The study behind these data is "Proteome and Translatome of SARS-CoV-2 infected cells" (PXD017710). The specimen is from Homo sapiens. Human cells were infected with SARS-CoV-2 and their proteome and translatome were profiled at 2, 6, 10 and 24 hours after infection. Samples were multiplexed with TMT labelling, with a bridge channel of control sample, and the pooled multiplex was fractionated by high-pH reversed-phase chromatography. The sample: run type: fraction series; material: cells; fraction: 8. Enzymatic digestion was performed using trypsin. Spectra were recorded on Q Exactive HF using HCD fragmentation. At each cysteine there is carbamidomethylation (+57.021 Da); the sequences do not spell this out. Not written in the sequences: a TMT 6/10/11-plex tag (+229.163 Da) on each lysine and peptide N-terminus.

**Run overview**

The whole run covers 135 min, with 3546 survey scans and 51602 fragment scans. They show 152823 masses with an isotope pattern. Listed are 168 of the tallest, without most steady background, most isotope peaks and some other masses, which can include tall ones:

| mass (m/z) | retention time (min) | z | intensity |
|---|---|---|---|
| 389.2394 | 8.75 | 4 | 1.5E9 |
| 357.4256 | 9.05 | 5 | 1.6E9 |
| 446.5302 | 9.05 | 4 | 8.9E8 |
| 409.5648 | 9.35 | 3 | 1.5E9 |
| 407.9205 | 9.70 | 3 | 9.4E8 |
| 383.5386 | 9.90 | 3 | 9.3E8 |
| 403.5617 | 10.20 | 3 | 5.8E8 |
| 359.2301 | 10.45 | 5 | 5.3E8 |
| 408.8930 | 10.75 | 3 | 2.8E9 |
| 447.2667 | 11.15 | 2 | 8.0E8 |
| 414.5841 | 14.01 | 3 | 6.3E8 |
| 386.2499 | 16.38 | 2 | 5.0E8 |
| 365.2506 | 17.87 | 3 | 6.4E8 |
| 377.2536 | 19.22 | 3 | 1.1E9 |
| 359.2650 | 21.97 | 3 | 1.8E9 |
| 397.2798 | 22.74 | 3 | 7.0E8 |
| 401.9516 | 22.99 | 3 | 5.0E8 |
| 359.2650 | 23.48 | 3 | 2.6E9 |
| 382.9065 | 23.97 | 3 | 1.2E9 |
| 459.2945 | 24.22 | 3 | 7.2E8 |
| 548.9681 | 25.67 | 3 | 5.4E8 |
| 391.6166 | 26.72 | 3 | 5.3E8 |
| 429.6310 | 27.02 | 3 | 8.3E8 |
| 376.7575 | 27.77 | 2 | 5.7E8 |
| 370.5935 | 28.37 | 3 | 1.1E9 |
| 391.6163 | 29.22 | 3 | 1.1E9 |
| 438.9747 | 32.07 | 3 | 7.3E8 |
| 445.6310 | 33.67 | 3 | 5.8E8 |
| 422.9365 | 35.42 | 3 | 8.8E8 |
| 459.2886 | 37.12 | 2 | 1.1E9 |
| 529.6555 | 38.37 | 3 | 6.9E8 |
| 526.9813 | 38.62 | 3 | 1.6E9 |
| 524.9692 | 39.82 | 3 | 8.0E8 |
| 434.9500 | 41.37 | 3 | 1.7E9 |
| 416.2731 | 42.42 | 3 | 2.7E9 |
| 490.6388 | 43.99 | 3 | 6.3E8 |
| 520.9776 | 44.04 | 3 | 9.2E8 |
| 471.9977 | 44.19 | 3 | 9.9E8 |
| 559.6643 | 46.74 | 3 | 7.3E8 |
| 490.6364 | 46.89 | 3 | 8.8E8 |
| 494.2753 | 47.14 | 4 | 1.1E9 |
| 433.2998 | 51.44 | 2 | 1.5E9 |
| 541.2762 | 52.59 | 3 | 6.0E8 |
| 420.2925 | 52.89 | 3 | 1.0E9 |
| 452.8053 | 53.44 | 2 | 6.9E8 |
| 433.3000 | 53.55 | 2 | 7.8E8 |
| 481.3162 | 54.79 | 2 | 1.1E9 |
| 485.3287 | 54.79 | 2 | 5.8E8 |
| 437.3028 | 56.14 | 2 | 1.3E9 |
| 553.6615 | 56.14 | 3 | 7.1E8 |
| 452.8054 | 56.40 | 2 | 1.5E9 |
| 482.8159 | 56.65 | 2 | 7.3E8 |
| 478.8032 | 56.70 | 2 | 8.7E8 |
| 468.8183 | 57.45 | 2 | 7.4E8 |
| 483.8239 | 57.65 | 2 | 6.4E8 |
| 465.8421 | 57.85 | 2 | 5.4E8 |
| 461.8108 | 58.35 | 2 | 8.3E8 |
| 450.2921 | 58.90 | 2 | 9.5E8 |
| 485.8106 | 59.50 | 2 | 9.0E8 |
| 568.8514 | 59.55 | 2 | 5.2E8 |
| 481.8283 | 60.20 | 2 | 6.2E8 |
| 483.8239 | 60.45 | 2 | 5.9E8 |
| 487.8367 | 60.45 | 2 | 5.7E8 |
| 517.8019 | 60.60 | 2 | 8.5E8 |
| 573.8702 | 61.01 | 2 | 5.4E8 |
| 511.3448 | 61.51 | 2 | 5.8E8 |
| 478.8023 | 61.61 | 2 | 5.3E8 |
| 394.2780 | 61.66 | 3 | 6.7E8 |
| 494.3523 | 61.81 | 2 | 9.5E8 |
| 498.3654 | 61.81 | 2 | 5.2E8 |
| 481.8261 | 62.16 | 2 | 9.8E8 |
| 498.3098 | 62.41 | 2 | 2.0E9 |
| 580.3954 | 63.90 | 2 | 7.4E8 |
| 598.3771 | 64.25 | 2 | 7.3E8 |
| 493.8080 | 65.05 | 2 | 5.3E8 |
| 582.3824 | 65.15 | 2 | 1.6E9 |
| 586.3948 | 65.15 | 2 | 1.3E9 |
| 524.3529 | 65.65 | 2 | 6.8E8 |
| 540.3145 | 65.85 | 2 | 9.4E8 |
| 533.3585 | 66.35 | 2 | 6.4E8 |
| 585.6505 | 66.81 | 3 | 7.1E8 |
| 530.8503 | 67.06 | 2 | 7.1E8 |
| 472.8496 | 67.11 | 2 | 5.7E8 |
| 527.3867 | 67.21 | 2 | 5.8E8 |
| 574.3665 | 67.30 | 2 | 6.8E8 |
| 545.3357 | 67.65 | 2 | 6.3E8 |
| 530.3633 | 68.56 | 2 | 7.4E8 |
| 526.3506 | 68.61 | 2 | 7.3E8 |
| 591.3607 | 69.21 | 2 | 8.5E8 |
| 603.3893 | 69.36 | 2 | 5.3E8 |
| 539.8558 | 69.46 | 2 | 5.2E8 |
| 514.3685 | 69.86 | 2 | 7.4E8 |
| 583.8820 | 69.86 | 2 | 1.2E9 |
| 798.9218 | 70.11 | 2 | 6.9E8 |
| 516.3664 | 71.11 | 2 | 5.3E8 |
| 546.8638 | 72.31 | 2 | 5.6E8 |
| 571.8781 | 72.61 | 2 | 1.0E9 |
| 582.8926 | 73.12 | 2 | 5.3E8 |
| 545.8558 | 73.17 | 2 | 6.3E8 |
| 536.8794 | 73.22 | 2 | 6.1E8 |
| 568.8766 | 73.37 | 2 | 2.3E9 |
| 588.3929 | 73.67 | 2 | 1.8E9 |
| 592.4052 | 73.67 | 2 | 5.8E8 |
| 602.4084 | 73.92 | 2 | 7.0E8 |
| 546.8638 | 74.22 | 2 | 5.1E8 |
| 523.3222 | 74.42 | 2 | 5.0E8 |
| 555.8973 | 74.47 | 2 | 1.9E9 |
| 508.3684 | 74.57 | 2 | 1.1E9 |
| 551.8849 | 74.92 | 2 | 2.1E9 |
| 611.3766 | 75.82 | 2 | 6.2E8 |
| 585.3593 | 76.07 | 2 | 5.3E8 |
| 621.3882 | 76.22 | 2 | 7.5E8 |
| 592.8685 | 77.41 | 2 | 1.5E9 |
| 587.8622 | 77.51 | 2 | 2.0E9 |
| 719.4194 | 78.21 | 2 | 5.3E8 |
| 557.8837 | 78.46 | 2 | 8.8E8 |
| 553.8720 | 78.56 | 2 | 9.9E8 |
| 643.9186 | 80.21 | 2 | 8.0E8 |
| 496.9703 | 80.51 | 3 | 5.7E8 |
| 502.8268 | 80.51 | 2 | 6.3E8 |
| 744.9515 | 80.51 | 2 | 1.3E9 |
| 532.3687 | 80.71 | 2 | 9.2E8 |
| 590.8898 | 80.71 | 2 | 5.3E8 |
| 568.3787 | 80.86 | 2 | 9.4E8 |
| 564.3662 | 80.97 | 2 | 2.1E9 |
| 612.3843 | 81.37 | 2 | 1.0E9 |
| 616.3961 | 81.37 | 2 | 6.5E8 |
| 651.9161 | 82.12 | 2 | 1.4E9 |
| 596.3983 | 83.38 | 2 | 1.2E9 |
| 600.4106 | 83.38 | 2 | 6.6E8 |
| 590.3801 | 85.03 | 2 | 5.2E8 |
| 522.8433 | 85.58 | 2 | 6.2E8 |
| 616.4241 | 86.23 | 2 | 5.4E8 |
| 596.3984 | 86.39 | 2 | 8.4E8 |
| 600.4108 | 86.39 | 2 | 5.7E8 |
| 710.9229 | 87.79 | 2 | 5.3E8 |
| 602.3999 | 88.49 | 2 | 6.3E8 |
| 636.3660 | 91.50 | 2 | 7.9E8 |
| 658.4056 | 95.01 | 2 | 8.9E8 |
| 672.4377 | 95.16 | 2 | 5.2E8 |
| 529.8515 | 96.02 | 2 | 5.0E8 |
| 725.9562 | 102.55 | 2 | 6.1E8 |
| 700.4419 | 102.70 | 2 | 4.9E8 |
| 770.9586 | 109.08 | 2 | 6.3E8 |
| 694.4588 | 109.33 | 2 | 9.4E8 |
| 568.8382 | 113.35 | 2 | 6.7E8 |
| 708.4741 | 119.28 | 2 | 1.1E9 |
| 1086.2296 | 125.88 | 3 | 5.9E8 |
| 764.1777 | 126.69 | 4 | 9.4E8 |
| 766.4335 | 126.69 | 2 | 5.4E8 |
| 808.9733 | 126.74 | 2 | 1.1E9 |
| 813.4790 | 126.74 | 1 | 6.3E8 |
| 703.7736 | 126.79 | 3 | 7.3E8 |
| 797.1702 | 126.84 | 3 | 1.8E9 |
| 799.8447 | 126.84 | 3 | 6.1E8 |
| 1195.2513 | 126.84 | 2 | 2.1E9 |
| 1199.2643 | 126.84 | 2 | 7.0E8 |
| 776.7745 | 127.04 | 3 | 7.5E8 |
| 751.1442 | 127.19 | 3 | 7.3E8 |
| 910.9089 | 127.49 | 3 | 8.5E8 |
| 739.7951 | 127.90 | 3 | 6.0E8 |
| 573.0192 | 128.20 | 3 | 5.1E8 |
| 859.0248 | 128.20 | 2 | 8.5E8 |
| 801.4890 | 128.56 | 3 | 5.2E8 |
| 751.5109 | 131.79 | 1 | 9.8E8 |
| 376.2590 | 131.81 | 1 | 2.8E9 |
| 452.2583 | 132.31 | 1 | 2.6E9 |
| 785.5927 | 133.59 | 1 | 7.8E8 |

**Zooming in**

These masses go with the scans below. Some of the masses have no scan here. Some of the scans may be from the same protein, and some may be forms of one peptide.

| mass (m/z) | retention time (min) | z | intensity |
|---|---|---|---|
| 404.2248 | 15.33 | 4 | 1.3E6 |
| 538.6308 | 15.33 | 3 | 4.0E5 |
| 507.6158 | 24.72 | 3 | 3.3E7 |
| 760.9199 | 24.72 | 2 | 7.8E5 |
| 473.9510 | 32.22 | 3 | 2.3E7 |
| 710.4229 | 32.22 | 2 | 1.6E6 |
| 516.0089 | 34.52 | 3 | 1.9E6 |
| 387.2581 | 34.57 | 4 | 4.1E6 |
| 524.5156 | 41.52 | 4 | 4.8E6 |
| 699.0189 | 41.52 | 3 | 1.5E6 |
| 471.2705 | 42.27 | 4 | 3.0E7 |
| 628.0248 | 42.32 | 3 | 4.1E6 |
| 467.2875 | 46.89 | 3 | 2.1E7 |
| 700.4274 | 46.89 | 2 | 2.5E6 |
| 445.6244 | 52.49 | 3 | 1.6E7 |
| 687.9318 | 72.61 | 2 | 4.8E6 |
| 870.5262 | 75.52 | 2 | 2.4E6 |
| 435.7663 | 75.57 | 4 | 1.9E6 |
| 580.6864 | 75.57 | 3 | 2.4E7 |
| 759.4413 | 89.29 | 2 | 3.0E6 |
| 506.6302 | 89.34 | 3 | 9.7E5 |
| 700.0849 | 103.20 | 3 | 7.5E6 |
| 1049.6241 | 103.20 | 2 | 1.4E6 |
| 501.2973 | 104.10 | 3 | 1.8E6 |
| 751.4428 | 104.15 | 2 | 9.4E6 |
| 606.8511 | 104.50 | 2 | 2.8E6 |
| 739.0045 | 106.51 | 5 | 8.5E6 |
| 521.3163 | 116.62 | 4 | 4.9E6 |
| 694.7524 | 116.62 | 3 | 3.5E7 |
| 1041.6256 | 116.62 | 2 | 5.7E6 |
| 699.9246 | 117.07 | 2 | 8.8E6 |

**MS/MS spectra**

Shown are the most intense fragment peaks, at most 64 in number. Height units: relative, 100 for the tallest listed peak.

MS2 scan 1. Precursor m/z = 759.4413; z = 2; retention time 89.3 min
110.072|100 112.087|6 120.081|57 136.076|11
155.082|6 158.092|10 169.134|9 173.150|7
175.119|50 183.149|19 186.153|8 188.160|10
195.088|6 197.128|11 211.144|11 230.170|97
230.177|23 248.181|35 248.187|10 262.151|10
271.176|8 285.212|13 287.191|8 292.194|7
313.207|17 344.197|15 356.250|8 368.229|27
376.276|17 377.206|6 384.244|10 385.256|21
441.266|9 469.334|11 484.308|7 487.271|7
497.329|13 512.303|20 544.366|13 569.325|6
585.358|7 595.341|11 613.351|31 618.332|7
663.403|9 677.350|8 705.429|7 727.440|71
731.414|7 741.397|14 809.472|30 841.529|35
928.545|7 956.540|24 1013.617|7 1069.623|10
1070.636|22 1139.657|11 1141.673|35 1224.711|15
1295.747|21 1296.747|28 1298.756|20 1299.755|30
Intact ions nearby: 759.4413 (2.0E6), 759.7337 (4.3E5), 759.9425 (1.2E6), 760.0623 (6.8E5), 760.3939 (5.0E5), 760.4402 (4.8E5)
Possible sequences:
1. M(+15.99)AGATPVFIPLR, 0.99
From: Kynurenine--oxoglutarate transaminase 3 (KYAT3, Q6YP21)
Identified fragments: [(112.087, "immonium R-17"), (120.081, "immonium F"), (158.092, "y1-17"), (175.119, "y1"), (230.170, "intact tag"), (271.176, "y2-17"), (344.197, "internal PVF"), (368.229, "y3-17"), (377.206, "b1"), (384.244, "b2-64"), (385.256, "y3"), (441.266, "b3-64"), (512.303, "b4-64"), (613.351, "b5-64"), (677.350, "b5"), (727.440, "precursor-64^2"), (809.472, "b7-64"), (841.529, "y7"), (956.540, "b8-64"), (1013.617, "y9"), (1069.623, "b9-64"), (1070.636, "y10"), (1141.673, "y11")]

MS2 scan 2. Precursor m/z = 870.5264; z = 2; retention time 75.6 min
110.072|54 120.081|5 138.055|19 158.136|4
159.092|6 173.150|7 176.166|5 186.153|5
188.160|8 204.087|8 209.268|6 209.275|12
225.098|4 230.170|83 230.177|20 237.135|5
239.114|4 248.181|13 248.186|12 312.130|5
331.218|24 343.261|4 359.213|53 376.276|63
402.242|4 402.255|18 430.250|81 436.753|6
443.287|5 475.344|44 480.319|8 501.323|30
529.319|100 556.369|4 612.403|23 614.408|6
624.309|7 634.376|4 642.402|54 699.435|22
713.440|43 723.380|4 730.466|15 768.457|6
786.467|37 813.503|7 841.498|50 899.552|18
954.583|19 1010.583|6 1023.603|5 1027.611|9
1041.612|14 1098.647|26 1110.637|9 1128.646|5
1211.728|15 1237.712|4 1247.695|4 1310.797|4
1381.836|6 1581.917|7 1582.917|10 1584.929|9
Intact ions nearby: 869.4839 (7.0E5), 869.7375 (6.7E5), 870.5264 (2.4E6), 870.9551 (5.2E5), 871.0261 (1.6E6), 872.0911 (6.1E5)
Possible sequences:
1. EAVIAQISSHVK, 0.99
From: Disintegrin and metalloproteinase domain-containing protein 10 (ADAM10, O14672)
Identified fragments: [(110.072, "immonium H"), (225.098, "internal SH"), (230.170, "intact tag"), (237.135, "internal HV"), (312.130, "internal SSH"), (331.218, "a1"), (359.213, "b1"), (376.276, "y1"), (402.255, "a2"), (430.250, "b2"), (475.344, "y2"), (501.323, "a3"), (529.319, "b3"), (612.403, "y3"), (614.408, "a4"), (642.402, "b4"), (699.435, "y4"), (713.440, "b5"), (768.457, "y5-18"), (786.467, "y5"), (813.503, "a6"), (841.498, "b6"), (899.552, "y6"), (954.583, "b7"), (1010.583, "y7-17"), (1023.603, "b8-18"), (1027.611, "y7"), (1041.612, "b8"), (1098.647, "y8"), (1110.637, "b9-18"), (1128.646, "b9"), (1211.728, "y9"), (1247.695, "b10-18"), (1310.797, "y10"), (1381.836, "y11")]

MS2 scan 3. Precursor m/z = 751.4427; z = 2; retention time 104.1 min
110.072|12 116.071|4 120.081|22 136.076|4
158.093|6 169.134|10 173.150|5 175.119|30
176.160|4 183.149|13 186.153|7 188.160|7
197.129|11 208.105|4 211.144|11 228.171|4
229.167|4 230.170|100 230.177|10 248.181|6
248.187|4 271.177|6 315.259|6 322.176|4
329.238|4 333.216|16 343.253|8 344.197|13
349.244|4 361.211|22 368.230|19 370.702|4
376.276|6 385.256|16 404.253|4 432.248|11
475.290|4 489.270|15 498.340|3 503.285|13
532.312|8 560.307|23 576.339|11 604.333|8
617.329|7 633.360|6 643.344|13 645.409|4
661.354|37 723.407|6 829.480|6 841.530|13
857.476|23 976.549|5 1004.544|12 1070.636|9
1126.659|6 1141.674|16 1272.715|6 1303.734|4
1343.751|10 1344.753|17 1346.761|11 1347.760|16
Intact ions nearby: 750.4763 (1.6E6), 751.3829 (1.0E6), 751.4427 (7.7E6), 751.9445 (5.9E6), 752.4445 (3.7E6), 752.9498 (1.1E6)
Relative to scan 1, the neutral mass is about 16.00 Da lighter. The peaks in common include that scan's y1, y3, y7, y10 and y11. Shifted by that mass: scan 1's b1 to 361.211, b5 to 661.354.
Possible sequences:
1. MAGATPVFIPLR, 0.99
From: Kynurenine--oxoglutarate transaminase 3 (KYAT3, Q6YP21)
Identified fragments: [(120.081, "immonium F"), (158.093, "y1-17"), (169.134, "internal PV-28"), (175.119, "y1"), (183.149, "internal IP-28"), (197.129, "internal PV"), (211.144, "internal IP"), (230.170, "intact tag"), (271.177, "y2-17"), (333.216, "a1"), (344.197, "internal PVF"), (361.211, "b1"), (368.230, "y3-17"), (385.256, "y3"), (404.253, "a2"), (432.248, "b2"), (489.270, "b3"), (498.340, "y4"), (532.312, "a4"), (560.307, "b4"), (633.360, "a5"), (643.344, "b5-18"), (645.409, "y5"), (661.354, "b5"), (829.480, "a7"), (841.530, "y7"), (857.476, "b7"), (976.549, "a8"), (1004.544, "b8"), (1070.636, "y10"), (1141.674, "y11")]

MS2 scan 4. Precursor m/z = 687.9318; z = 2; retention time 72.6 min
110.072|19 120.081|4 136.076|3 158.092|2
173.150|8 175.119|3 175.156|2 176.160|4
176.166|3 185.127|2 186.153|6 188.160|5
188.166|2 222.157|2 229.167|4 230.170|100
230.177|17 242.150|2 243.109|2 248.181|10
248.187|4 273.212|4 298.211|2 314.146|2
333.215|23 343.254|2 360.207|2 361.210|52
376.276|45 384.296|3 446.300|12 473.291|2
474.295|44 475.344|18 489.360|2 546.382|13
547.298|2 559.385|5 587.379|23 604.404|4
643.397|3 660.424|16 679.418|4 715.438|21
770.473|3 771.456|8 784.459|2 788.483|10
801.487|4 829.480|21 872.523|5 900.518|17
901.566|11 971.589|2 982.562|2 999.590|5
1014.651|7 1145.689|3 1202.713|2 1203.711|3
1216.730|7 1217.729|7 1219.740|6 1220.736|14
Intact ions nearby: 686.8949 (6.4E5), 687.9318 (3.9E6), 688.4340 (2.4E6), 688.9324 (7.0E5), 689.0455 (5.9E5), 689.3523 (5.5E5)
Possible sequences:
1. MLLQNAVK, 0.99
From: Sister chromatid cohesion protein DCC1 (DSCC1, Q9BVC3)
Identified fragments: [(230.170, "intact tag"), (242.150, "internal LQ"), (243.109, "internal QN"), (314.146, "internal QNA"), (333.215, "a1"), (361.210, "b1"), (376.276, "y1"), (446.300, "a2"), (474.295, "b2"), (475.344, "y2"), (546.382, "y3"), (559.385, "a3"), (587.379, "b3"), (643.397, "y4-17"), (660.424, "y4"), (679.418, "precursor-17^2"), (715.438, "b4"), (771.456, "y5-17"), (788.483, "y5"), (801.487, "a5"), (829.480, "b5"), (872.523, "a6"), (900.518, "b6"), (901.566, "y6"), (971.589, "a7"), (982.562, "b7-17"), (999.590, "b7"), (1014.651, "y7")]

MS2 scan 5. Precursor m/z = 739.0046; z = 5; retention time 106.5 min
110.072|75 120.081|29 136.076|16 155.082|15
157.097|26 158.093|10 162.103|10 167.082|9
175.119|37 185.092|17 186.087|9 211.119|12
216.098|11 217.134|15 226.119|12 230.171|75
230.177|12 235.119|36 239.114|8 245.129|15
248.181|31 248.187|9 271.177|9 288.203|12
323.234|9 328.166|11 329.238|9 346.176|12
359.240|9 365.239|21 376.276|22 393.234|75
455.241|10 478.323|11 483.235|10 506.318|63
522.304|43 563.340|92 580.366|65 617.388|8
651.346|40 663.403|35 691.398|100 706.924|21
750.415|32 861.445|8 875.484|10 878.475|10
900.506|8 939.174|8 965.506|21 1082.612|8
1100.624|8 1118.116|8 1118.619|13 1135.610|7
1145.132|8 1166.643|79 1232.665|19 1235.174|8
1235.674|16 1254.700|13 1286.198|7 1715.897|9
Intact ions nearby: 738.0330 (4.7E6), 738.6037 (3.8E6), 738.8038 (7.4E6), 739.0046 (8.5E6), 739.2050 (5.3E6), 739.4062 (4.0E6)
Possible sequences:
1. YLGQPSPFTHPHLLRPGEVTPGLSQVEYALR isolated at M+2, 0.99
From: Xaa-Pro aminopeptidase 3 (XPNPEP3, Q9NQH7)
Identified fragments: [(110.072, "immonium H"), (120.081, "immonium F"), (136.076, "immonium Y"), (155.082, "internal PG"), (157.097, "internal PS-28"), (158.093, "y1-17"), (167.082, "internal PS-18"), (175.119, "y1"), (185.092, "internal PS"), (186.087, "internal GQ"), (211.119, "internal TH-28"), (216.098, "internal SQ"), (217.134, "internal PF-28"), (226.119, "internal QP"), (230.171, "intact tag"), (235.119, "internal HP"), (239.114, "internal TH"), (245.129, "internal PF"), (271.177, "y2-17"), (288.203, "y2"), (328.166, "internal PFT-18"), (346.176, "internal PFT"), (359.240, "y3"), (365.239, "a1"), (393.234, "b1"), (478.323, "a2"), (483.235, "internal PFTH"), (506.318, "b2"), (522.304, "y4"), (563.340, "b3"), (617.388, "internal PHLLR"), (651.346, "y5"), (663.403, "a4"), (691.398, "b4"), (750.415, "y6"), (861.445, "y7-17"), (875.484, "b6"), (878.475, "y7"), (965.506, "y8"), (1118.116, "y20^2"), (1118.619, "y20^2 M+1"), (1135.610, "y10"), (1166.643, "y21^2"), (1232.665, "y11"), (1235.174, "y22^2"), (1235.674, "y22^2 M+1"), (1715.897, "y16")]

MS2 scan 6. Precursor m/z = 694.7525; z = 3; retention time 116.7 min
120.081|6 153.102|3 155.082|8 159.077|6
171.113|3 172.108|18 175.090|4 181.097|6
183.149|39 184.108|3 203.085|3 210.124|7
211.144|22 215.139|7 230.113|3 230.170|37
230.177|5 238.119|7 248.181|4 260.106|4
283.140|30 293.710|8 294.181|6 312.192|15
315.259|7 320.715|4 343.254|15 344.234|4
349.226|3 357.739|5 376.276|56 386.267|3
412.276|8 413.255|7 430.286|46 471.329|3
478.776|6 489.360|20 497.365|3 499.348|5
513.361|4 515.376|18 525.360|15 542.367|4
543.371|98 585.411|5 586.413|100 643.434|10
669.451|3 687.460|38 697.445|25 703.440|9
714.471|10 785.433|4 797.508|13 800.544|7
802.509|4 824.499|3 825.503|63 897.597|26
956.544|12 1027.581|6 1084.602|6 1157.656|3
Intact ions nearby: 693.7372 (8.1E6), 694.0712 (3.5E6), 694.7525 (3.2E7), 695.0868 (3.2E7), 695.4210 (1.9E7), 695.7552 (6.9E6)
Possible sequences:
1. ISLPGQMAGTPITPLK, 0.99
From: Golgi reassembly-stacking protein 2 (GORASP2, Q9H8Y8)
Identified fragments: [(155.082, "internal PG"), (159.077, "internal GT"), (175.090, "internal MA-28"), (183.149, "internal LP-28"), (203.085, "internal MA"), (211.144, "internal LP"), (215.139, "internal IT"), (230.113, "internal AGT"), (230.170, "intact tag"), (260.106, "internal QM"), (283.140, "internal PGQ"), (293.710, "y3^2"), (294.181, "internal TPI-18"), (312.192, "internal TPI"), (315.259, "a1"), (343.254, "b1"), (344.234, "y4^2"), (376.276, "y1"), (412.276, "b2-18"), (430.286, "b2"), (489.360, "y2"), (515.376, "a3"), (525.360, "b3-18"), (543.371, "b3"), (586.413, "y3"), (669.451, "y4-18"), (687.460, "y4"), (697.445, "b5"), (797.508, "a6"), (800.544, "y5"), (825.503, "b6"), (897.597, "y6"), (956.544, "b7"), (1027.581, "b8"), (1084.602, "b9")]

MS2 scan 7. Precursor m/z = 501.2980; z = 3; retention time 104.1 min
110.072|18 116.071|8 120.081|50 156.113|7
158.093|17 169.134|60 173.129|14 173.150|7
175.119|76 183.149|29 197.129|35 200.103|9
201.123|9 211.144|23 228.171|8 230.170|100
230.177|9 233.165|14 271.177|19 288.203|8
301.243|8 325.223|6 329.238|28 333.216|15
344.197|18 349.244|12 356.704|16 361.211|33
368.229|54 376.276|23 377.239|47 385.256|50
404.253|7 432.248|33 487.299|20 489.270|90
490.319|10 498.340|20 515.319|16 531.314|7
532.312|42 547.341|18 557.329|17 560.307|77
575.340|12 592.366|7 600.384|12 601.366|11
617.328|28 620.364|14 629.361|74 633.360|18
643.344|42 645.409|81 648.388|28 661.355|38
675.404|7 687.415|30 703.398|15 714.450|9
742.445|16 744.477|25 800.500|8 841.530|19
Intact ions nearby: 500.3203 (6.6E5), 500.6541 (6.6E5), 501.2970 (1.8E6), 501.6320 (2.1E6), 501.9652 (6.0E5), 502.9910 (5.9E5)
The same neutral mass as scan 3, in a different charge state and at about the same time. Shared peaks include that scan's b3, b4, b5, y1, y3, y4, y5 and y7.
Possible sequences:
1. MAGATPVFIPLR, 0.99
From: Kynurenine--oxoglutarate transaminase 3 (KYAT3, Q6YP21)
Identified fragments: [(120.081, "immonium F"), (158.093, "y1-17"), (169.134, "internal PV-28"), (175.119, "y1"), (183.149, "internal IP-28"), (197.129, "internal PV"), (200.103, "internal AGA"), (211.144, "internal IP"), (230.170, "intact tag"), (271.177, "y2-17"), (288.203, "y2"), (333.216, "a1"), (344.197, "internal PVF"), (361.211, "b1"), (368.229, "y3-17"), (385.256, "y3"), (404.253, "a2"), (432.248, "b2"), (489.270, "b3"), (498.340, "y4"), (532.312, "a4"), (560.307, "b4"), (633.360, "a5"), (643.344, "b5-18"), (645.409, "y5"), (661.355, "b5"), (744.477, "y6"), (841.530, "y7")]

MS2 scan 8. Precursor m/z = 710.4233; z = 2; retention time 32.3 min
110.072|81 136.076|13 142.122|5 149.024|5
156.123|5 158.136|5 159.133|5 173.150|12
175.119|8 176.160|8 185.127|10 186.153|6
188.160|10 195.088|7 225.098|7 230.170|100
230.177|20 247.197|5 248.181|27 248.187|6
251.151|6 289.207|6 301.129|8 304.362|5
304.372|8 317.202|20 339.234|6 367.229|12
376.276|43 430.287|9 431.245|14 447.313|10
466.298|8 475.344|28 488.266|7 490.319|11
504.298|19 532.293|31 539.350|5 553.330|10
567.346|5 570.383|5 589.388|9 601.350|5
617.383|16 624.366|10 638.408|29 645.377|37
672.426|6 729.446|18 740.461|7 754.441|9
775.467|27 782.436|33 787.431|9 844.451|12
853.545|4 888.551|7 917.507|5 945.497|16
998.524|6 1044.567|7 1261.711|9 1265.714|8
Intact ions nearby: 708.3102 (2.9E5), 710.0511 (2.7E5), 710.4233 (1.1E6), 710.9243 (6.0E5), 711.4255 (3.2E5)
Possible sequences:
1. SNTLHYVK, 0.99
From: Xaa-Pro aminopeptidase 3 (XPNPEP3, Q9NQH7)
Identified fragments: [(110.072, "immonium H"), (136.076, "immonium Y"), (230.170, "intact tag"), (251.151, "internal LH"), (289.207, "a1"), (301.129, "internal HY"), (317.202, "b1"), (376.276, "y1"), (431.245, "b2"), (475.344, "y2"), (504.298, "a3"), (532.293, "b3"), (617.383, "a4"), (638.408, "y3"), (645.377, "b4"), (754.441, "a5"), (775.467, "y4"), (782.436, "b5"), (888.551, "y5"), (917.507, "a6"), (945.497, "b6"), (1044.567, "b7")]

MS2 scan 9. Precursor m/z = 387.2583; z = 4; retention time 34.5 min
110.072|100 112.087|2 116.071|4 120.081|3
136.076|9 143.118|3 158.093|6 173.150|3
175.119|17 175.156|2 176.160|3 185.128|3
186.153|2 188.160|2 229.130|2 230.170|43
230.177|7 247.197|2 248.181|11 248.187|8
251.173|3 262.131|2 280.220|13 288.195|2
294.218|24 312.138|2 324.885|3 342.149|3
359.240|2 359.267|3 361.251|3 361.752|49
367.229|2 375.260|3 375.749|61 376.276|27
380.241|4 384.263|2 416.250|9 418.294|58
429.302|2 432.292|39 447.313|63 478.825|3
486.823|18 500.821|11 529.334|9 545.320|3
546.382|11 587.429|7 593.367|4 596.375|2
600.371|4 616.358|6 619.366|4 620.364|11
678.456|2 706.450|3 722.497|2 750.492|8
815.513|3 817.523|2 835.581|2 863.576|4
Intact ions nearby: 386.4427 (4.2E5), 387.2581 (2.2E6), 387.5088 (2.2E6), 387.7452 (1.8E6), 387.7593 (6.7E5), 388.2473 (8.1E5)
Possible sequences:
1. KYIHVAK, 0.99
From: DNA replication licensing factor MCM3 (MCM3, P25205)
Identified fragments: [(110.072, "immonium H"), (136.076, "immonium Y"), (230.170, "intact tag"), (294.218, "b1^2"), (375.749, "b2^2"), (376.276, "y1"), (429.302, "y2-18"), (432.292, "b3^2"), (447.313, "y2"), (500.821, "b4^2"), (546.382, "y3"), (587.429, "b1"), (722.497, "a2"), (750.492, "b2"), (835.581, "a3"), (863.576, "b3")]

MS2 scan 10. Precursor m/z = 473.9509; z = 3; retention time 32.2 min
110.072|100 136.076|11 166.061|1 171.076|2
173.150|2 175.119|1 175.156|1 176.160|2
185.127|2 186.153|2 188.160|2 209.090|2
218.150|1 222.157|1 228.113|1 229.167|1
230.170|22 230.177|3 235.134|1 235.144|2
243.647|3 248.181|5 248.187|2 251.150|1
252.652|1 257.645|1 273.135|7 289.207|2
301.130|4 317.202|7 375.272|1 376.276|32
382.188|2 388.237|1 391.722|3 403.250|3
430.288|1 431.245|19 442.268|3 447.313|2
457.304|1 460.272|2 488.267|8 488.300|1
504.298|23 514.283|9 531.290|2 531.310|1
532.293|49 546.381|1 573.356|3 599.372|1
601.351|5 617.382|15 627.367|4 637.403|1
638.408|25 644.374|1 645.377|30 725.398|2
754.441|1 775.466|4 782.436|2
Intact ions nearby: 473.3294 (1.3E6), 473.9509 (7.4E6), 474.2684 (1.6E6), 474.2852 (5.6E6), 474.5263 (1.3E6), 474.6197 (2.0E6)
The same neutral mass as scan 8, in a different charge state and at about the same time. Shared peaks include scan 8's b1, b2, b3, b4, b5, y1, y3 and y4.
Possible sequences:
1. SNTLHYVK, 0.99
From: Xaa-Pro aminopeptidase 3 (XPNPEP3, Q9NQH7)
Identified fragments: [(110.072, "immonium H"), (136.076, "immonium Y"), (230.170, "intact tag"), (251.150, "internal LH"), (273.135, "internal HY-28"), (289.207, "a1"), (301.130, "internal HY"), (317.202, "b1"), (376.276, "y1"), (388.237, "y4^2"), (391.722, "b5^2"), (403.250, "a2"), (431.245, "b2"), (504.298, "a3"), (514.283, "b3-18"), (532.293, "b3"), (617.382, "a4"), (627.367, "b4-18"), (638.408, "y3"), (645.377, "b4"), (754.441, "a5"), (775.466, "y4"), (782.436, "b5")]

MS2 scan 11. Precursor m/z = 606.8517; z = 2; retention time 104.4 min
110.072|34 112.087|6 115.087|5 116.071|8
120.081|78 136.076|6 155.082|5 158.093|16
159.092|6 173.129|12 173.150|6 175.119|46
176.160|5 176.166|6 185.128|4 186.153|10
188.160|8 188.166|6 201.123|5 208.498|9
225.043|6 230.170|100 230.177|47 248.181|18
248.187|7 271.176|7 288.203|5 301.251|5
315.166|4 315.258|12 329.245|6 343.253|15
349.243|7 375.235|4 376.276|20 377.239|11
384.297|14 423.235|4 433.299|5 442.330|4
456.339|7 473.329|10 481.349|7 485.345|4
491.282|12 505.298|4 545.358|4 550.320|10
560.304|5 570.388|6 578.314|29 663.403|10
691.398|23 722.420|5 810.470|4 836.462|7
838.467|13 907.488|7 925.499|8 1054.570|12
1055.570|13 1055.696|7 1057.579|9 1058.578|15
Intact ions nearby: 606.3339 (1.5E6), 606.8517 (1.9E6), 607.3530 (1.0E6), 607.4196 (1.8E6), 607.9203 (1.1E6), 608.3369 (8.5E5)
Possible sequences:
1. FNSLFSLR, 0.99
From: Sister chromatid cohesion protein DCC1 (DSCC1, Q9BVC3)
Identified fragments: [(112.087, "immonium R-17"), (120.081, "immonium F"), (158.093, "y1-17"), (175.119, "y1"), (230.170, "intact tag"), (271.176, "y2-17"), (288.203, "y2"), (315.166, "internal NSL"), (349.243, "a1"), (375.235, "y3"), (377.239, "b1"), (491.282, "b2"), (550.320, "a3"), (560.304, "b3-18"), (578.314, "b3"), (663.403, "a4"), (691.398, "b4"), (722.420, "y6"), (810.470, "a5"), (836.462, "y7"), (838.467, "b5"), (907.488, "b6-18"), (925.499, "b6")]

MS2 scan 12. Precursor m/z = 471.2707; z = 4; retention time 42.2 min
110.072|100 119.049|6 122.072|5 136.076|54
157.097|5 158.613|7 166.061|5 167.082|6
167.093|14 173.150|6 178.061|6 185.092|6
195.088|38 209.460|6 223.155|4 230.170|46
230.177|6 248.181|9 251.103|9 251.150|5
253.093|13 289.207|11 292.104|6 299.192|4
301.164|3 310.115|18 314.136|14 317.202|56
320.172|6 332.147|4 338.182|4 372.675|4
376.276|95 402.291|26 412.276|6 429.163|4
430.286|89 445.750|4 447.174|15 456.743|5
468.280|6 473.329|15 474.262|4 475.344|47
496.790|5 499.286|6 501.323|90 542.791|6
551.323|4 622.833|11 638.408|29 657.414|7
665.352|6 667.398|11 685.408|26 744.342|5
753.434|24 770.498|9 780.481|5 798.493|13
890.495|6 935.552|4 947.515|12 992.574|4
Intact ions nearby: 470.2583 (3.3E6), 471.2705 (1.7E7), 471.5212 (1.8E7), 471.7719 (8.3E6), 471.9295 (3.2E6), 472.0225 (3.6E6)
Possible sequences:
1. SLAPSIHGHDYVK, 0.99
From: DNA replication licensing factor MCM3 (MCM3, P25205)
Identified fragments: [(110.072, "immonium H"), (136.076, "immonium Y"), (157.097, "internal PS-28"), (167.082, "internal PS-18"), (167.093, "internal HG-28"), (185.092, "internal PS"), (195.088, "internal HG"), (223.155, "internal IH-28"), (230.170, "intact tag"), (251.150, "internal IH"), (253.093, "internal HD"), (289.207, "a1"), (310.115, "internal GHD"), (317.202, "b1"), (320.172, "internal SIH-18"), (332.147, "internal HGH"), (338.182, "internal SIH"), (376.276, "y1"), (402.291, "a2"), (412.276, "b2-18"), (430.286, "b2"), (445.750, "y5^2"), (447.174, "internal HGHD"), (468.280, "b7^2"), (473.329, "a3"), (474.262, "y6^2"), (475.344, "y2"), (496.790, "b8^2"), (501.323, "b3"), (542.791, "y7^2"), (622.833, "b10^2"), (638.408, "y3"), (657.414, "a5"), (667.398, "b5-18"), (685.408, "b5"), (753.434, "y4"), (770.498, "a6"), (780.481, "b6-18"), (798.493, "b6"), (890.495, "y5"), (935.552, "b7"), (947.515, "y6"), (992.574, "b8")]

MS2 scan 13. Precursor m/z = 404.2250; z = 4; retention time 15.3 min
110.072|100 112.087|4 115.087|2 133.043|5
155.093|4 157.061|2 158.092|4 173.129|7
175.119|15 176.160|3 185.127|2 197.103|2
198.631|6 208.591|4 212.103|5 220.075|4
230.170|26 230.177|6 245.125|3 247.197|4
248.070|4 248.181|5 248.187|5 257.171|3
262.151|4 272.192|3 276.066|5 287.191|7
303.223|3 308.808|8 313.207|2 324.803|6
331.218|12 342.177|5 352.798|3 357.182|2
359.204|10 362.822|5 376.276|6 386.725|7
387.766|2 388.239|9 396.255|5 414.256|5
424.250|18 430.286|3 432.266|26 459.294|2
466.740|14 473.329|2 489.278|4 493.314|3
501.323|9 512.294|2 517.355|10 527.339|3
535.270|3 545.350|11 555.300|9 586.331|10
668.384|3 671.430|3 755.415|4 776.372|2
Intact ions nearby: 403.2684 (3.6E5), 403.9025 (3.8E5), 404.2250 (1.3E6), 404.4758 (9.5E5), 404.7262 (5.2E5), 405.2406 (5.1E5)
Possible sequences:
1. TTLHCSLGRPSR, 0.99
From: Refilin-A (RFLNA, Q6ZTI6)
Identified fragments: [(110.072, "immonium H"), (112.087, "immonium R-17"), (133.043, "immonium C(cam)"), (158.092, "y1-17"), (175.119, "y1"), (220.075, "internal CS-28"), (230.170, "intact tag"), (245.125, "y2-17"), (248.070, "internal CS"), (262.151, "y2"), (303.223, "a1"), (331.218, "b1"), (342.177, "y3-17"), (357.182, "y9^3"), (359.204, "y3"), (386.725, "y7^2"), (414.256, "b2-18"), (432.266, "b2"), (466.740, "y8^2"), (517.355, "a3"), (527.339, "b3-18"), (535.270, "y9^2"), (545.350, "b3"), (555.300, "y5-17"), (668.384, "y6-17"), (755.415, "y7-17")]

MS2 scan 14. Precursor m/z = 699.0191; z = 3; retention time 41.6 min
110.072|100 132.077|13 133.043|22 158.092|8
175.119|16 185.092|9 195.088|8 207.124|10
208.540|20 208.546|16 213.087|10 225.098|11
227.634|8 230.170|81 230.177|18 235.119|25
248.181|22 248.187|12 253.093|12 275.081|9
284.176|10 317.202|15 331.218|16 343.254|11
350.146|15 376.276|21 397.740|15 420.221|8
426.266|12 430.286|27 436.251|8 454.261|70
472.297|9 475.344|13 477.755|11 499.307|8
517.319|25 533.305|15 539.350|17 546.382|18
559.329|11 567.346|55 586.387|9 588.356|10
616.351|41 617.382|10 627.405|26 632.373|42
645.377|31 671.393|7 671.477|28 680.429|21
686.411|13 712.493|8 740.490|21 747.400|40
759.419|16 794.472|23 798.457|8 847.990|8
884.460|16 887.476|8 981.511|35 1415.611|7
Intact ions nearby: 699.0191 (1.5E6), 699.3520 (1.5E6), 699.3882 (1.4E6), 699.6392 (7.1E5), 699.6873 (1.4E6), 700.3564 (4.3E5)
Possible sequences:
1. SHLLNCCPHDVLSGTR, 0.99
From: Putative RNA-binding protein Luc7-like 2 (LUC7L2, Q9Y383)
Identified fragments: [(110.072, "immonium H"), (133.043, "immonium C(cam)"), (158.092, "y1-17"), (175.119, "y1"), (207.124, "internal PH-28"), (225.098, "internal HD-28"), (227.634, "b2^2"), (230.170, "intact tag"), (235.119, "internal PH"), (253.093, "internal HD"), (275.081, "internal NC"), (284.176, "b3^2"), (317.202, "b1"), (350.146, "internal PHD"), (397.740, "b5^2"), (420.221, "y4"), (426.266, "a2"), (436.251, "b2-18"), (454.261, "b2"), (477.755, "b6^2"), (533.305, "y5"), (539.350, "a3"), (567.346, "b3"), (632.373, "y6"), (680.429, "b4"), (747.400, "y7"), (794.472, "b5"), (884.460, "y8"), (981.511, "y9"), (1415.611, "y12")]

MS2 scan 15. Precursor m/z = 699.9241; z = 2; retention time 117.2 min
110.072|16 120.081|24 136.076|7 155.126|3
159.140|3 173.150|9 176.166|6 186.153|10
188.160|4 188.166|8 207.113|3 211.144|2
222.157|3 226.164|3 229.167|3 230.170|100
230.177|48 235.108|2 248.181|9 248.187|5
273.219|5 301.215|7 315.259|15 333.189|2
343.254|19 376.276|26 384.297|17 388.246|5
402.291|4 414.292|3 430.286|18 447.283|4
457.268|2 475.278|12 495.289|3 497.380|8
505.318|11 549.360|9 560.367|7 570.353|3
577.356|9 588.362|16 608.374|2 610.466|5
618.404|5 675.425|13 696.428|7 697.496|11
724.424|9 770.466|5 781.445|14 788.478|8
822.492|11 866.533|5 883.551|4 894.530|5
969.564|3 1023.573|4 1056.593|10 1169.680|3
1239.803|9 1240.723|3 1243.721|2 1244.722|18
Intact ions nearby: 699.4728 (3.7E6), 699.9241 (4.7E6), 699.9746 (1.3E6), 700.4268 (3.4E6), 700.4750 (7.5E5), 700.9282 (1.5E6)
Possible sequences:
1. LSFFGLEK, 0.99
From: Zinc transporter ZIP10 (SLC39A10, Q9ULF5)
Identified fragments: [(120.081, "immonium F"), (230.170, "intact tag"), (315.259, "a1"), (343.254, "b1"), (376.276, "y1"), (402.291, "a2"), (430.286, "b2"), (505.318, "y2"), (549.360, "a3"), (577.356, "b3"), (618.404, "y3"), (675.425, "y4"), (696.428, "a4"), (724.424, "b4"), (781.445, "b5"), (822.492, "y5"), (866.533, "a6"), (894.530, "b6"), (969.564, "y6"), (1023.573, "b7"), (1056.593, "y7")]

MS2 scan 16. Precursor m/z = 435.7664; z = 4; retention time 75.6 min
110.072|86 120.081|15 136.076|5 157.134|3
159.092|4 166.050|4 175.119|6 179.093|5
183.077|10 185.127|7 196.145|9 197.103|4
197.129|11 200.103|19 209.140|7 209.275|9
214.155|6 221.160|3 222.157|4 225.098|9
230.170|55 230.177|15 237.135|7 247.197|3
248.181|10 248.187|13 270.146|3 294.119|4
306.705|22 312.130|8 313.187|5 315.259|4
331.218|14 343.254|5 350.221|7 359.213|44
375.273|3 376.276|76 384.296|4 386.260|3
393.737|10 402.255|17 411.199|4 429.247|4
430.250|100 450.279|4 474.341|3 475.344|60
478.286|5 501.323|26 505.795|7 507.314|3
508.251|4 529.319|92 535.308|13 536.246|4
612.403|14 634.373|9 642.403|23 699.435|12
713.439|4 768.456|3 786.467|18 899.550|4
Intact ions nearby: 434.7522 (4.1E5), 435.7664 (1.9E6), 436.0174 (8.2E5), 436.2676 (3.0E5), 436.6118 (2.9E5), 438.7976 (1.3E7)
Same neutral mass as scan 2, in a different charge state and at about the same time. Recurring here: that scan's b4, b5, y1, y2, y3, y4, y5 and y6.
Possible sequences:
1. EAVIAQISSHVK, 0.99
From: Disintegrin and metalloproteinase domain-containing protein 10 (ADAM10, O14672)
Identified fragments: [(110.072, "immonium H"), (157.134, "internal IA-28"), (185.127, "internal IA"), (197.103, "internal SH-28"), (200.103, "internal AQ"), (209.140, "internal HV-28"), (225.098, "internal SH"), (230.170, "intact tag"), (237.135, "internal HV"), (294.119, "internal SSH-18"), (306.705, "y3^2"), (312.130, "internal SSH"), (313.187, "internal IAQ"), (331.218, "a1"), (350.221, "y4^2"), (359.213, "b1"), (376.276, "y1"), (393.737, "y5^2"), (402.255, "a2"), (411.199, "internal SSHV"), (430.250, "b2"), (450.279, "y6^2"), (475.344, "y2"), (501.323, "a3"), (505.795, "y7-17^2"), (529.319, "b3"), (612.403, "y3"), (642.403, "b4"), (699.435, "y4"), (713.439, "b5"), (768.456, "y5-18"), (786.467, "y5"), (899.550, "y6")]

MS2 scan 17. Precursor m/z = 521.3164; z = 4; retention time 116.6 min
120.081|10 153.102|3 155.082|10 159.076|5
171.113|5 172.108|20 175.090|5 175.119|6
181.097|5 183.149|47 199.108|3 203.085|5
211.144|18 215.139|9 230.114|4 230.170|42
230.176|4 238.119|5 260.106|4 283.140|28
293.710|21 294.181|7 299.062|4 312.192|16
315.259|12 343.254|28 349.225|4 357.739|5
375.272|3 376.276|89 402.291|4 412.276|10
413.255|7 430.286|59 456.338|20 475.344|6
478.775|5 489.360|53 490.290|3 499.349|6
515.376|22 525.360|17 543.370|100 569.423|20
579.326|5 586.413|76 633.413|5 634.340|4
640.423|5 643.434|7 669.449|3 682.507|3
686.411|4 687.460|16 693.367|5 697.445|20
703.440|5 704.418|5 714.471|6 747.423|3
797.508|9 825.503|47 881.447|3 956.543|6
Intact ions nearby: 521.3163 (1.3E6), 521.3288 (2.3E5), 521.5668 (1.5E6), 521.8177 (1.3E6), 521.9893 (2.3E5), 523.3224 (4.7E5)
Same neutral mass as scan 6, in a different charge state and at about the same time. The peaks in common include that scan's b5, b6, b7, y1, y2, y3, y3^2 and y4.
Possible sequences:
1. ISLPGQMAGTPITPLK, 0.99
From: Golgi reassembly-stacking protein 2 (GORASP2, Q9H8Y8)
Identified fragments: [(155.082, "internal PG"), (159.076, "internal GT"), (171.113, "internal TP-28"), (175.090, "internal MA-28"), (181.097, "internal TP-18"), (183.149, "internal LP-28"), (199.108, "internal TP"), (203.085, "internal MA"), (211.144, "internal LP"), (215.139, "internal IT"), (230.114, "internal AGT"), (230.170, "intact tag"), (260.106, "internal QM"), (283.140, "internal PGQ"), (293.710, "y3^2"), (294.181, "internal TPI-18"), (312.192, "internal TPI"), (315.259, "a1"), (343.254, "b1"), (376.276, "y1"), (402.291, "a2"), (412.276, "b2-18"), (430.286, "b2"), (489.360, "y2"), (515.376, "a3"), (525.360, "b3-18"), (543.370, "b3"), (586.413, "y3"), (640.423, "b4"), (669.449, "y4-18"), (687.460, "y4"), (697.445, "b5"), (797.508, "a6"), (825.503, "b6"), (956.543, "b7")]

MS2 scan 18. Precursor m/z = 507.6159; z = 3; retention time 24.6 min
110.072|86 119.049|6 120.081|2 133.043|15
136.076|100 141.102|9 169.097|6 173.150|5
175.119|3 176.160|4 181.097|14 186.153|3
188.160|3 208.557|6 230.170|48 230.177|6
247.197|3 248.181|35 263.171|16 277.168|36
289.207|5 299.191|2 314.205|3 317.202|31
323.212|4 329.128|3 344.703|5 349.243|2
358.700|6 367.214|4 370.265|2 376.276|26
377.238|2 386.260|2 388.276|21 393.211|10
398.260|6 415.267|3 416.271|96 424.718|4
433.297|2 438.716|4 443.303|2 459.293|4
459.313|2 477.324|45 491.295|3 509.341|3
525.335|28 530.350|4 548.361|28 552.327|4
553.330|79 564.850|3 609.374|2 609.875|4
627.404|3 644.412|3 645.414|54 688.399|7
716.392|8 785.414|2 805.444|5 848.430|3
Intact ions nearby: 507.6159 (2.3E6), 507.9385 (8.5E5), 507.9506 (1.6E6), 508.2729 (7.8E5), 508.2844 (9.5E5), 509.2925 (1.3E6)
Possible sequences:
1. SVHYCPATK, 0.99
From: DNA replication licensing factor MCM3 (MCM3, P25205)
Identified fragments: [(110.072, "immonium H"), (133.043, "immonium C(cam)"), (136.076, "immonium Y"), (141.102, "internal PA-28"), (169.097, "internal PA"), (230.170, "intact tag"), (277.168, "b3^2"), (289.207, "a1"), (314.205, "y4-18^2"), (317.202, "b1"), (323.212, "y4^2"), (329.128, "internal CPA"), (358.700, "b4^2"), (376.276, "y1"), (388.276, "a2"), (398.260, "b2-18"), (416.271, "b2"), (438.716, "b5^2"), (459.313, "y2-18"), (477.324, "y2"), (525.335, "a3"), (530.350, "y3-18"), (548.361, "y3"), (553.330, "b3"), (627.404, "y4-18"), (645.414, "y4"), (688.399, "a4"), (716.392, "b4"), (805.444, "y5")]

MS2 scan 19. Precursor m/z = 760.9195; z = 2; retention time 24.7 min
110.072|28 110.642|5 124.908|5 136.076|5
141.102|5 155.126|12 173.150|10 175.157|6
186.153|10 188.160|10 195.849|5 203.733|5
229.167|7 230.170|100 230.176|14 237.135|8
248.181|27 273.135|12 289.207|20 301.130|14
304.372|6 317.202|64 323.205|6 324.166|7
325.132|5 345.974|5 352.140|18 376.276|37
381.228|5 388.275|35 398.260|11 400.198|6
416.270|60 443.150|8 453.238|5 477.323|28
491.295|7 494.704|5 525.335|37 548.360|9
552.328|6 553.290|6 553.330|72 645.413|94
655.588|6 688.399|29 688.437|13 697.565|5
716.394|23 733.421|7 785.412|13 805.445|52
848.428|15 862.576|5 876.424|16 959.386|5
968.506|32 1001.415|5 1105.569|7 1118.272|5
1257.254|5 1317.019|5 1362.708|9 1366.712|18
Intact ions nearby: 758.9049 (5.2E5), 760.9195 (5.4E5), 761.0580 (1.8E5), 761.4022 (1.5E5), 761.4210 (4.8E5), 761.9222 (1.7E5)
The same neutral mass as scan 18, at another charge and at about the same time. The peaks in common include that scan's b2, b3, b4, y1, y2, y3, y4 and y5.
Possible sequences:
1. SVHYCPATK, 0.99
From: DNA replication licensing factor MCM3 (MCM3, P25205)
Identified fragments: [(110.072, "immonium H"), (136.076, "immonium Y"), (230.170, "intact tag"), (237.135, "internal VH"), (273.135, "internal HY-28"), (289.207, "a1"), (301.130, "internal HY"), (317.202, "b1"), (376.276, "y1"), (388.275, "a2"), (398.260, "b2-18"), (400.198, "internal VHY"), (416.270, "b2"), (477.323, "y2"), (525.335, "a3"), (548.360, "y3"), (553.290, "y7^2"), (553.330, "b3"), (645.413, "y4"), (688.399, "a4"), (716.394, "b4"), (805.445, "y5"), (848.428, "a5"), (876.424, "b5"), (968.506, "y6"), (1105.569, "y7")]

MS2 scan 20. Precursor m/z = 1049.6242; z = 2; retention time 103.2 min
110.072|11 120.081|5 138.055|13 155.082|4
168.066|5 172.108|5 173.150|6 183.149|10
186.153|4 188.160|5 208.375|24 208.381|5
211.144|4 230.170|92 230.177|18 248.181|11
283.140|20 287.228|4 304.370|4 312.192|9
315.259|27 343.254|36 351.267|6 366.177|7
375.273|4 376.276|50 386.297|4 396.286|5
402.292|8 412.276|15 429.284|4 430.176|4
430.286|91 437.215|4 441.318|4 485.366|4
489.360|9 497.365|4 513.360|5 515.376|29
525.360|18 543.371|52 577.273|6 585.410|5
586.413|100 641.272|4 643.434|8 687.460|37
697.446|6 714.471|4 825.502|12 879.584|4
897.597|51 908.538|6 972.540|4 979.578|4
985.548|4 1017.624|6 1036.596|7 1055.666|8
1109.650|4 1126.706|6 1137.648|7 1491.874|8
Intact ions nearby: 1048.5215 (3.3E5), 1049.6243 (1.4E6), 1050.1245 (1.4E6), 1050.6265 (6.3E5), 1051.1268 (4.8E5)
Compared with scan 17, this peptide measures about 16.00 Da heavier. The peaks in common include that scan's b2, b3, b5, b6, y1, y2, y3 and y4. Shifted by that mass: that scan's b7 to 972.540.
Possible sequences:
1. ISLPGQM(+15.99)AGTPITPLK, 0.99
From: Golgi reassembly-stacking protein 2 (GORASP2, Q9H8Y8)
Identified fragments: [(155.082, "internal PG"), (183.149, "internal LP-28"), (211.144, "internal LP"), (230.170, "intact tag"), (283.140, "internal PGQ"), (312.192, "internal TPI"), (315.259, "a1"), (343.254, "b1"), (376.276, "y1"), (402.292, "a2"), (412.276, "b2-18"), (430.176, "internal PGQM(+15.99)"), (430.286, "b2"), (489.360, "y2"), (515.376, "a3"), (525.360, "b3-18"), (543.371, "b3"), (586.413, "y3"), (687.460, "y4"), (697.446, "b5"), (825.502, "b6"), (879.584, "y6-18"), (897.597, "y6"), (908.538, "b7-64"), (972.540, "b7"), (979.578, "b8-64"), (1017.624, "precursor-64^2"), (1036.596, "b9-64"), (1055.666, "y8"), (1126.706, "y9"), (1137.648, "b10-64"), (1491.874, "y13-64")]

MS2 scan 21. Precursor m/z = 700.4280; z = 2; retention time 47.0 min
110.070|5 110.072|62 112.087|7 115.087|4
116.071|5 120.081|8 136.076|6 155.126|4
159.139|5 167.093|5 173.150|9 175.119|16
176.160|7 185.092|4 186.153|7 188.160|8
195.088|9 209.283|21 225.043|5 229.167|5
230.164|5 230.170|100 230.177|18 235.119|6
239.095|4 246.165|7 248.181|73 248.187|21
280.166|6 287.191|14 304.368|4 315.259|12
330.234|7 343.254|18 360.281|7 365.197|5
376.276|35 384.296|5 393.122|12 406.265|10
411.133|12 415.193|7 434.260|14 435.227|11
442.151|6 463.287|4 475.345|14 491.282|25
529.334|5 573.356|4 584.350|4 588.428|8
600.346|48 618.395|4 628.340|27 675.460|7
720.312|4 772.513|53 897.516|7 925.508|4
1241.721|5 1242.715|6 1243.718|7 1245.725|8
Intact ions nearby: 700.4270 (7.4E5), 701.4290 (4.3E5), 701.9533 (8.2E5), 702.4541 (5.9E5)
Possible sequences:
1. GFGHPSLVK, 0.99
From: Kynurenine--oxoglutarate transaminase 3 (KYAT3, Q6YP21)
Identified fragments: [(110.072, "immonium H"), (120.081, "immonium F"), (230.170, "intact tag"), (287.191, "b1"), (376.276, "y1"), (406.265, "a2"), (434.260, "b2"), (463.287, "a3"), (475.345, "y2"), (491.282, "b3"), (588.428, "y3"), (600.346, "a4"), (628.340, "b4"), (675.460, "y4"), (772.513, "y5"), (897.516, "a7"), (925.508, "b7")]

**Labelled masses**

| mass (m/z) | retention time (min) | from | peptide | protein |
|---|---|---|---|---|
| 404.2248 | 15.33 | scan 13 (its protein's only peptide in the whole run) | TTLHCSLGRPSR | RFLNA (rests on one peptide) |
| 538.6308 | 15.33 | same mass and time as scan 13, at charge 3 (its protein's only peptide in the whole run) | TTLHCSLGRPSR | RFLNA (rests on one peptide) |
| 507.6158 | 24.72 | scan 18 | SVHYCPATK | MCM3 |
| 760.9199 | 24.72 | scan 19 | SVHYCPATK | MCM3 |
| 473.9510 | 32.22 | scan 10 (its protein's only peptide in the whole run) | SNTLHYVK | XPNPEP3 (rests on one peptide) |
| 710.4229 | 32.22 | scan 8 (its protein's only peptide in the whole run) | SNTLHYVK | XPNPEP3 (rests on one peptide) |
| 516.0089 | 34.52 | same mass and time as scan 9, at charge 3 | KYIHVAK | MCM3 |
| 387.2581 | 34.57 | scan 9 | KYIHVAK | MCM3 |
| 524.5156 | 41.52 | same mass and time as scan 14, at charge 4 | SHLLNCCPHDVLSGTR | LUC7L2 |
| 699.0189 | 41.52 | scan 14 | SHLLNCCPHDVLSGTR | LUC7L2 |
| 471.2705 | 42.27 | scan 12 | SLAPSIHGHDYVK | MCM3 |
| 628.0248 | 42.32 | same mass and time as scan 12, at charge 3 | SLAPSIHGHDYVK | MCM3 |
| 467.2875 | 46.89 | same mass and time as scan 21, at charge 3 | GFGHPSLVK | KYAT3 |
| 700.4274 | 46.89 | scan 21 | GFGHPSLVK | KYAT3 |
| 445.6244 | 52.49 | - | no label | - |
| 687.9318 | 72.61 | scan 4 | MLLQNAVK | DSCC1 |
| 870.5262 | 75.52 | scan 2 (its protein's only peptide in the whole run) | EAVIAQISSHVK | ADAM10 (rests on one peptide) |
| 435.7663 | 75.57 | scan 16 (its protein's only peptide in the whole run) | EAVIAQISSHVK | ADAM10 (rests on one peptide) |
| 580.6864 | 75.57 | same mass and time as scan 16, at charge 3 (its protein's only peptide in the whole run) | EAVIAQISSHVK | ADAM10 (rests on one peptide) |
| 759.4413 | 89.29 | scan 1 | M(+15.99)AGATPVFIPLR | KYAT3 |
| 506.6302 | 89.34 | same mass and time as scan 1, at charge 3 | M(+15.99)AGATPVFIPLR | KYAT3 |
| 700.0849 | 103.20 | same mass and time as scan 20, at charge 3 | ISLPGQM(+15.99)AGTPITPLK | GORASP2 |
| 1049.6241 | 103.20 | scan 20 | ISLPGQM(+15.99)AGTPITPLK | GORASP2 |
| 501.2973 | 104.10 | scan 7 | MAGATPVFIPLR | KYAT3 |
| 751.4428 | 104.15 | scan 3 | MAGATPVFIPLR | KYAT3 |
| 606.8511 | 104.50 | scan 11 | FNSLFSLR | DSCC1 |
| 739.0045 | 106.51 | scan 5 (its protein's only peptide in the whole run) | YLGQPSPFTHPHLLRPGEVTPGLSQVEYALR isolated at M+2 | XPNPEP3 (rests on one peptide) |
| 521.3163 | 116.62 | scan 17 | ISLPGQMAGTPITPLK | GORASP2 |
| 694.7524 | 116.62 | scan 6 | ISLPGQMAGTPITPLK | GORASP2 |
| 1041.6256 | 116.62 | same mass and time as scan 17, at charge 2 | ISLPGQMAGTPITPLK | GORASP2 |
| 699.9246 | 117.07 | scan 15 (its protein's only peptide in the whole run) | LSFFGLEK | SLC39A10 (rests on one peptide) |

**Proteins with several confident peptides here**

- Scans 1, 3, 7 and 21: 2 peptides of Kynurenine--oxoglutarate transaminase 3 (KYAT3, Q6YP21). These scans cover residues 100-108 and 168-179 of its 454 residues.
- Scans 4 and 11: 2 peptides of Sister chromatid cohesion protein DCC1 (DSCC1, Q9BVC3). These scans cover residues 275-282 and 338-345 of its 393 residues.
- Scans 5, 8 and 10: 2 peptides of Xaa-Pro aminopeptidase 3 (XPNPEP3, Q9NQH7). These scans cover residues 45-75 and 310-317 of its 507 residues.
- Scans 9, 12, 18 and 19: 3 peptides of DNA replication licensing factor MCM3 (MCM3, P25205). These scans cover residues 144-152, 302-314 and 570-576 of its 808 residues.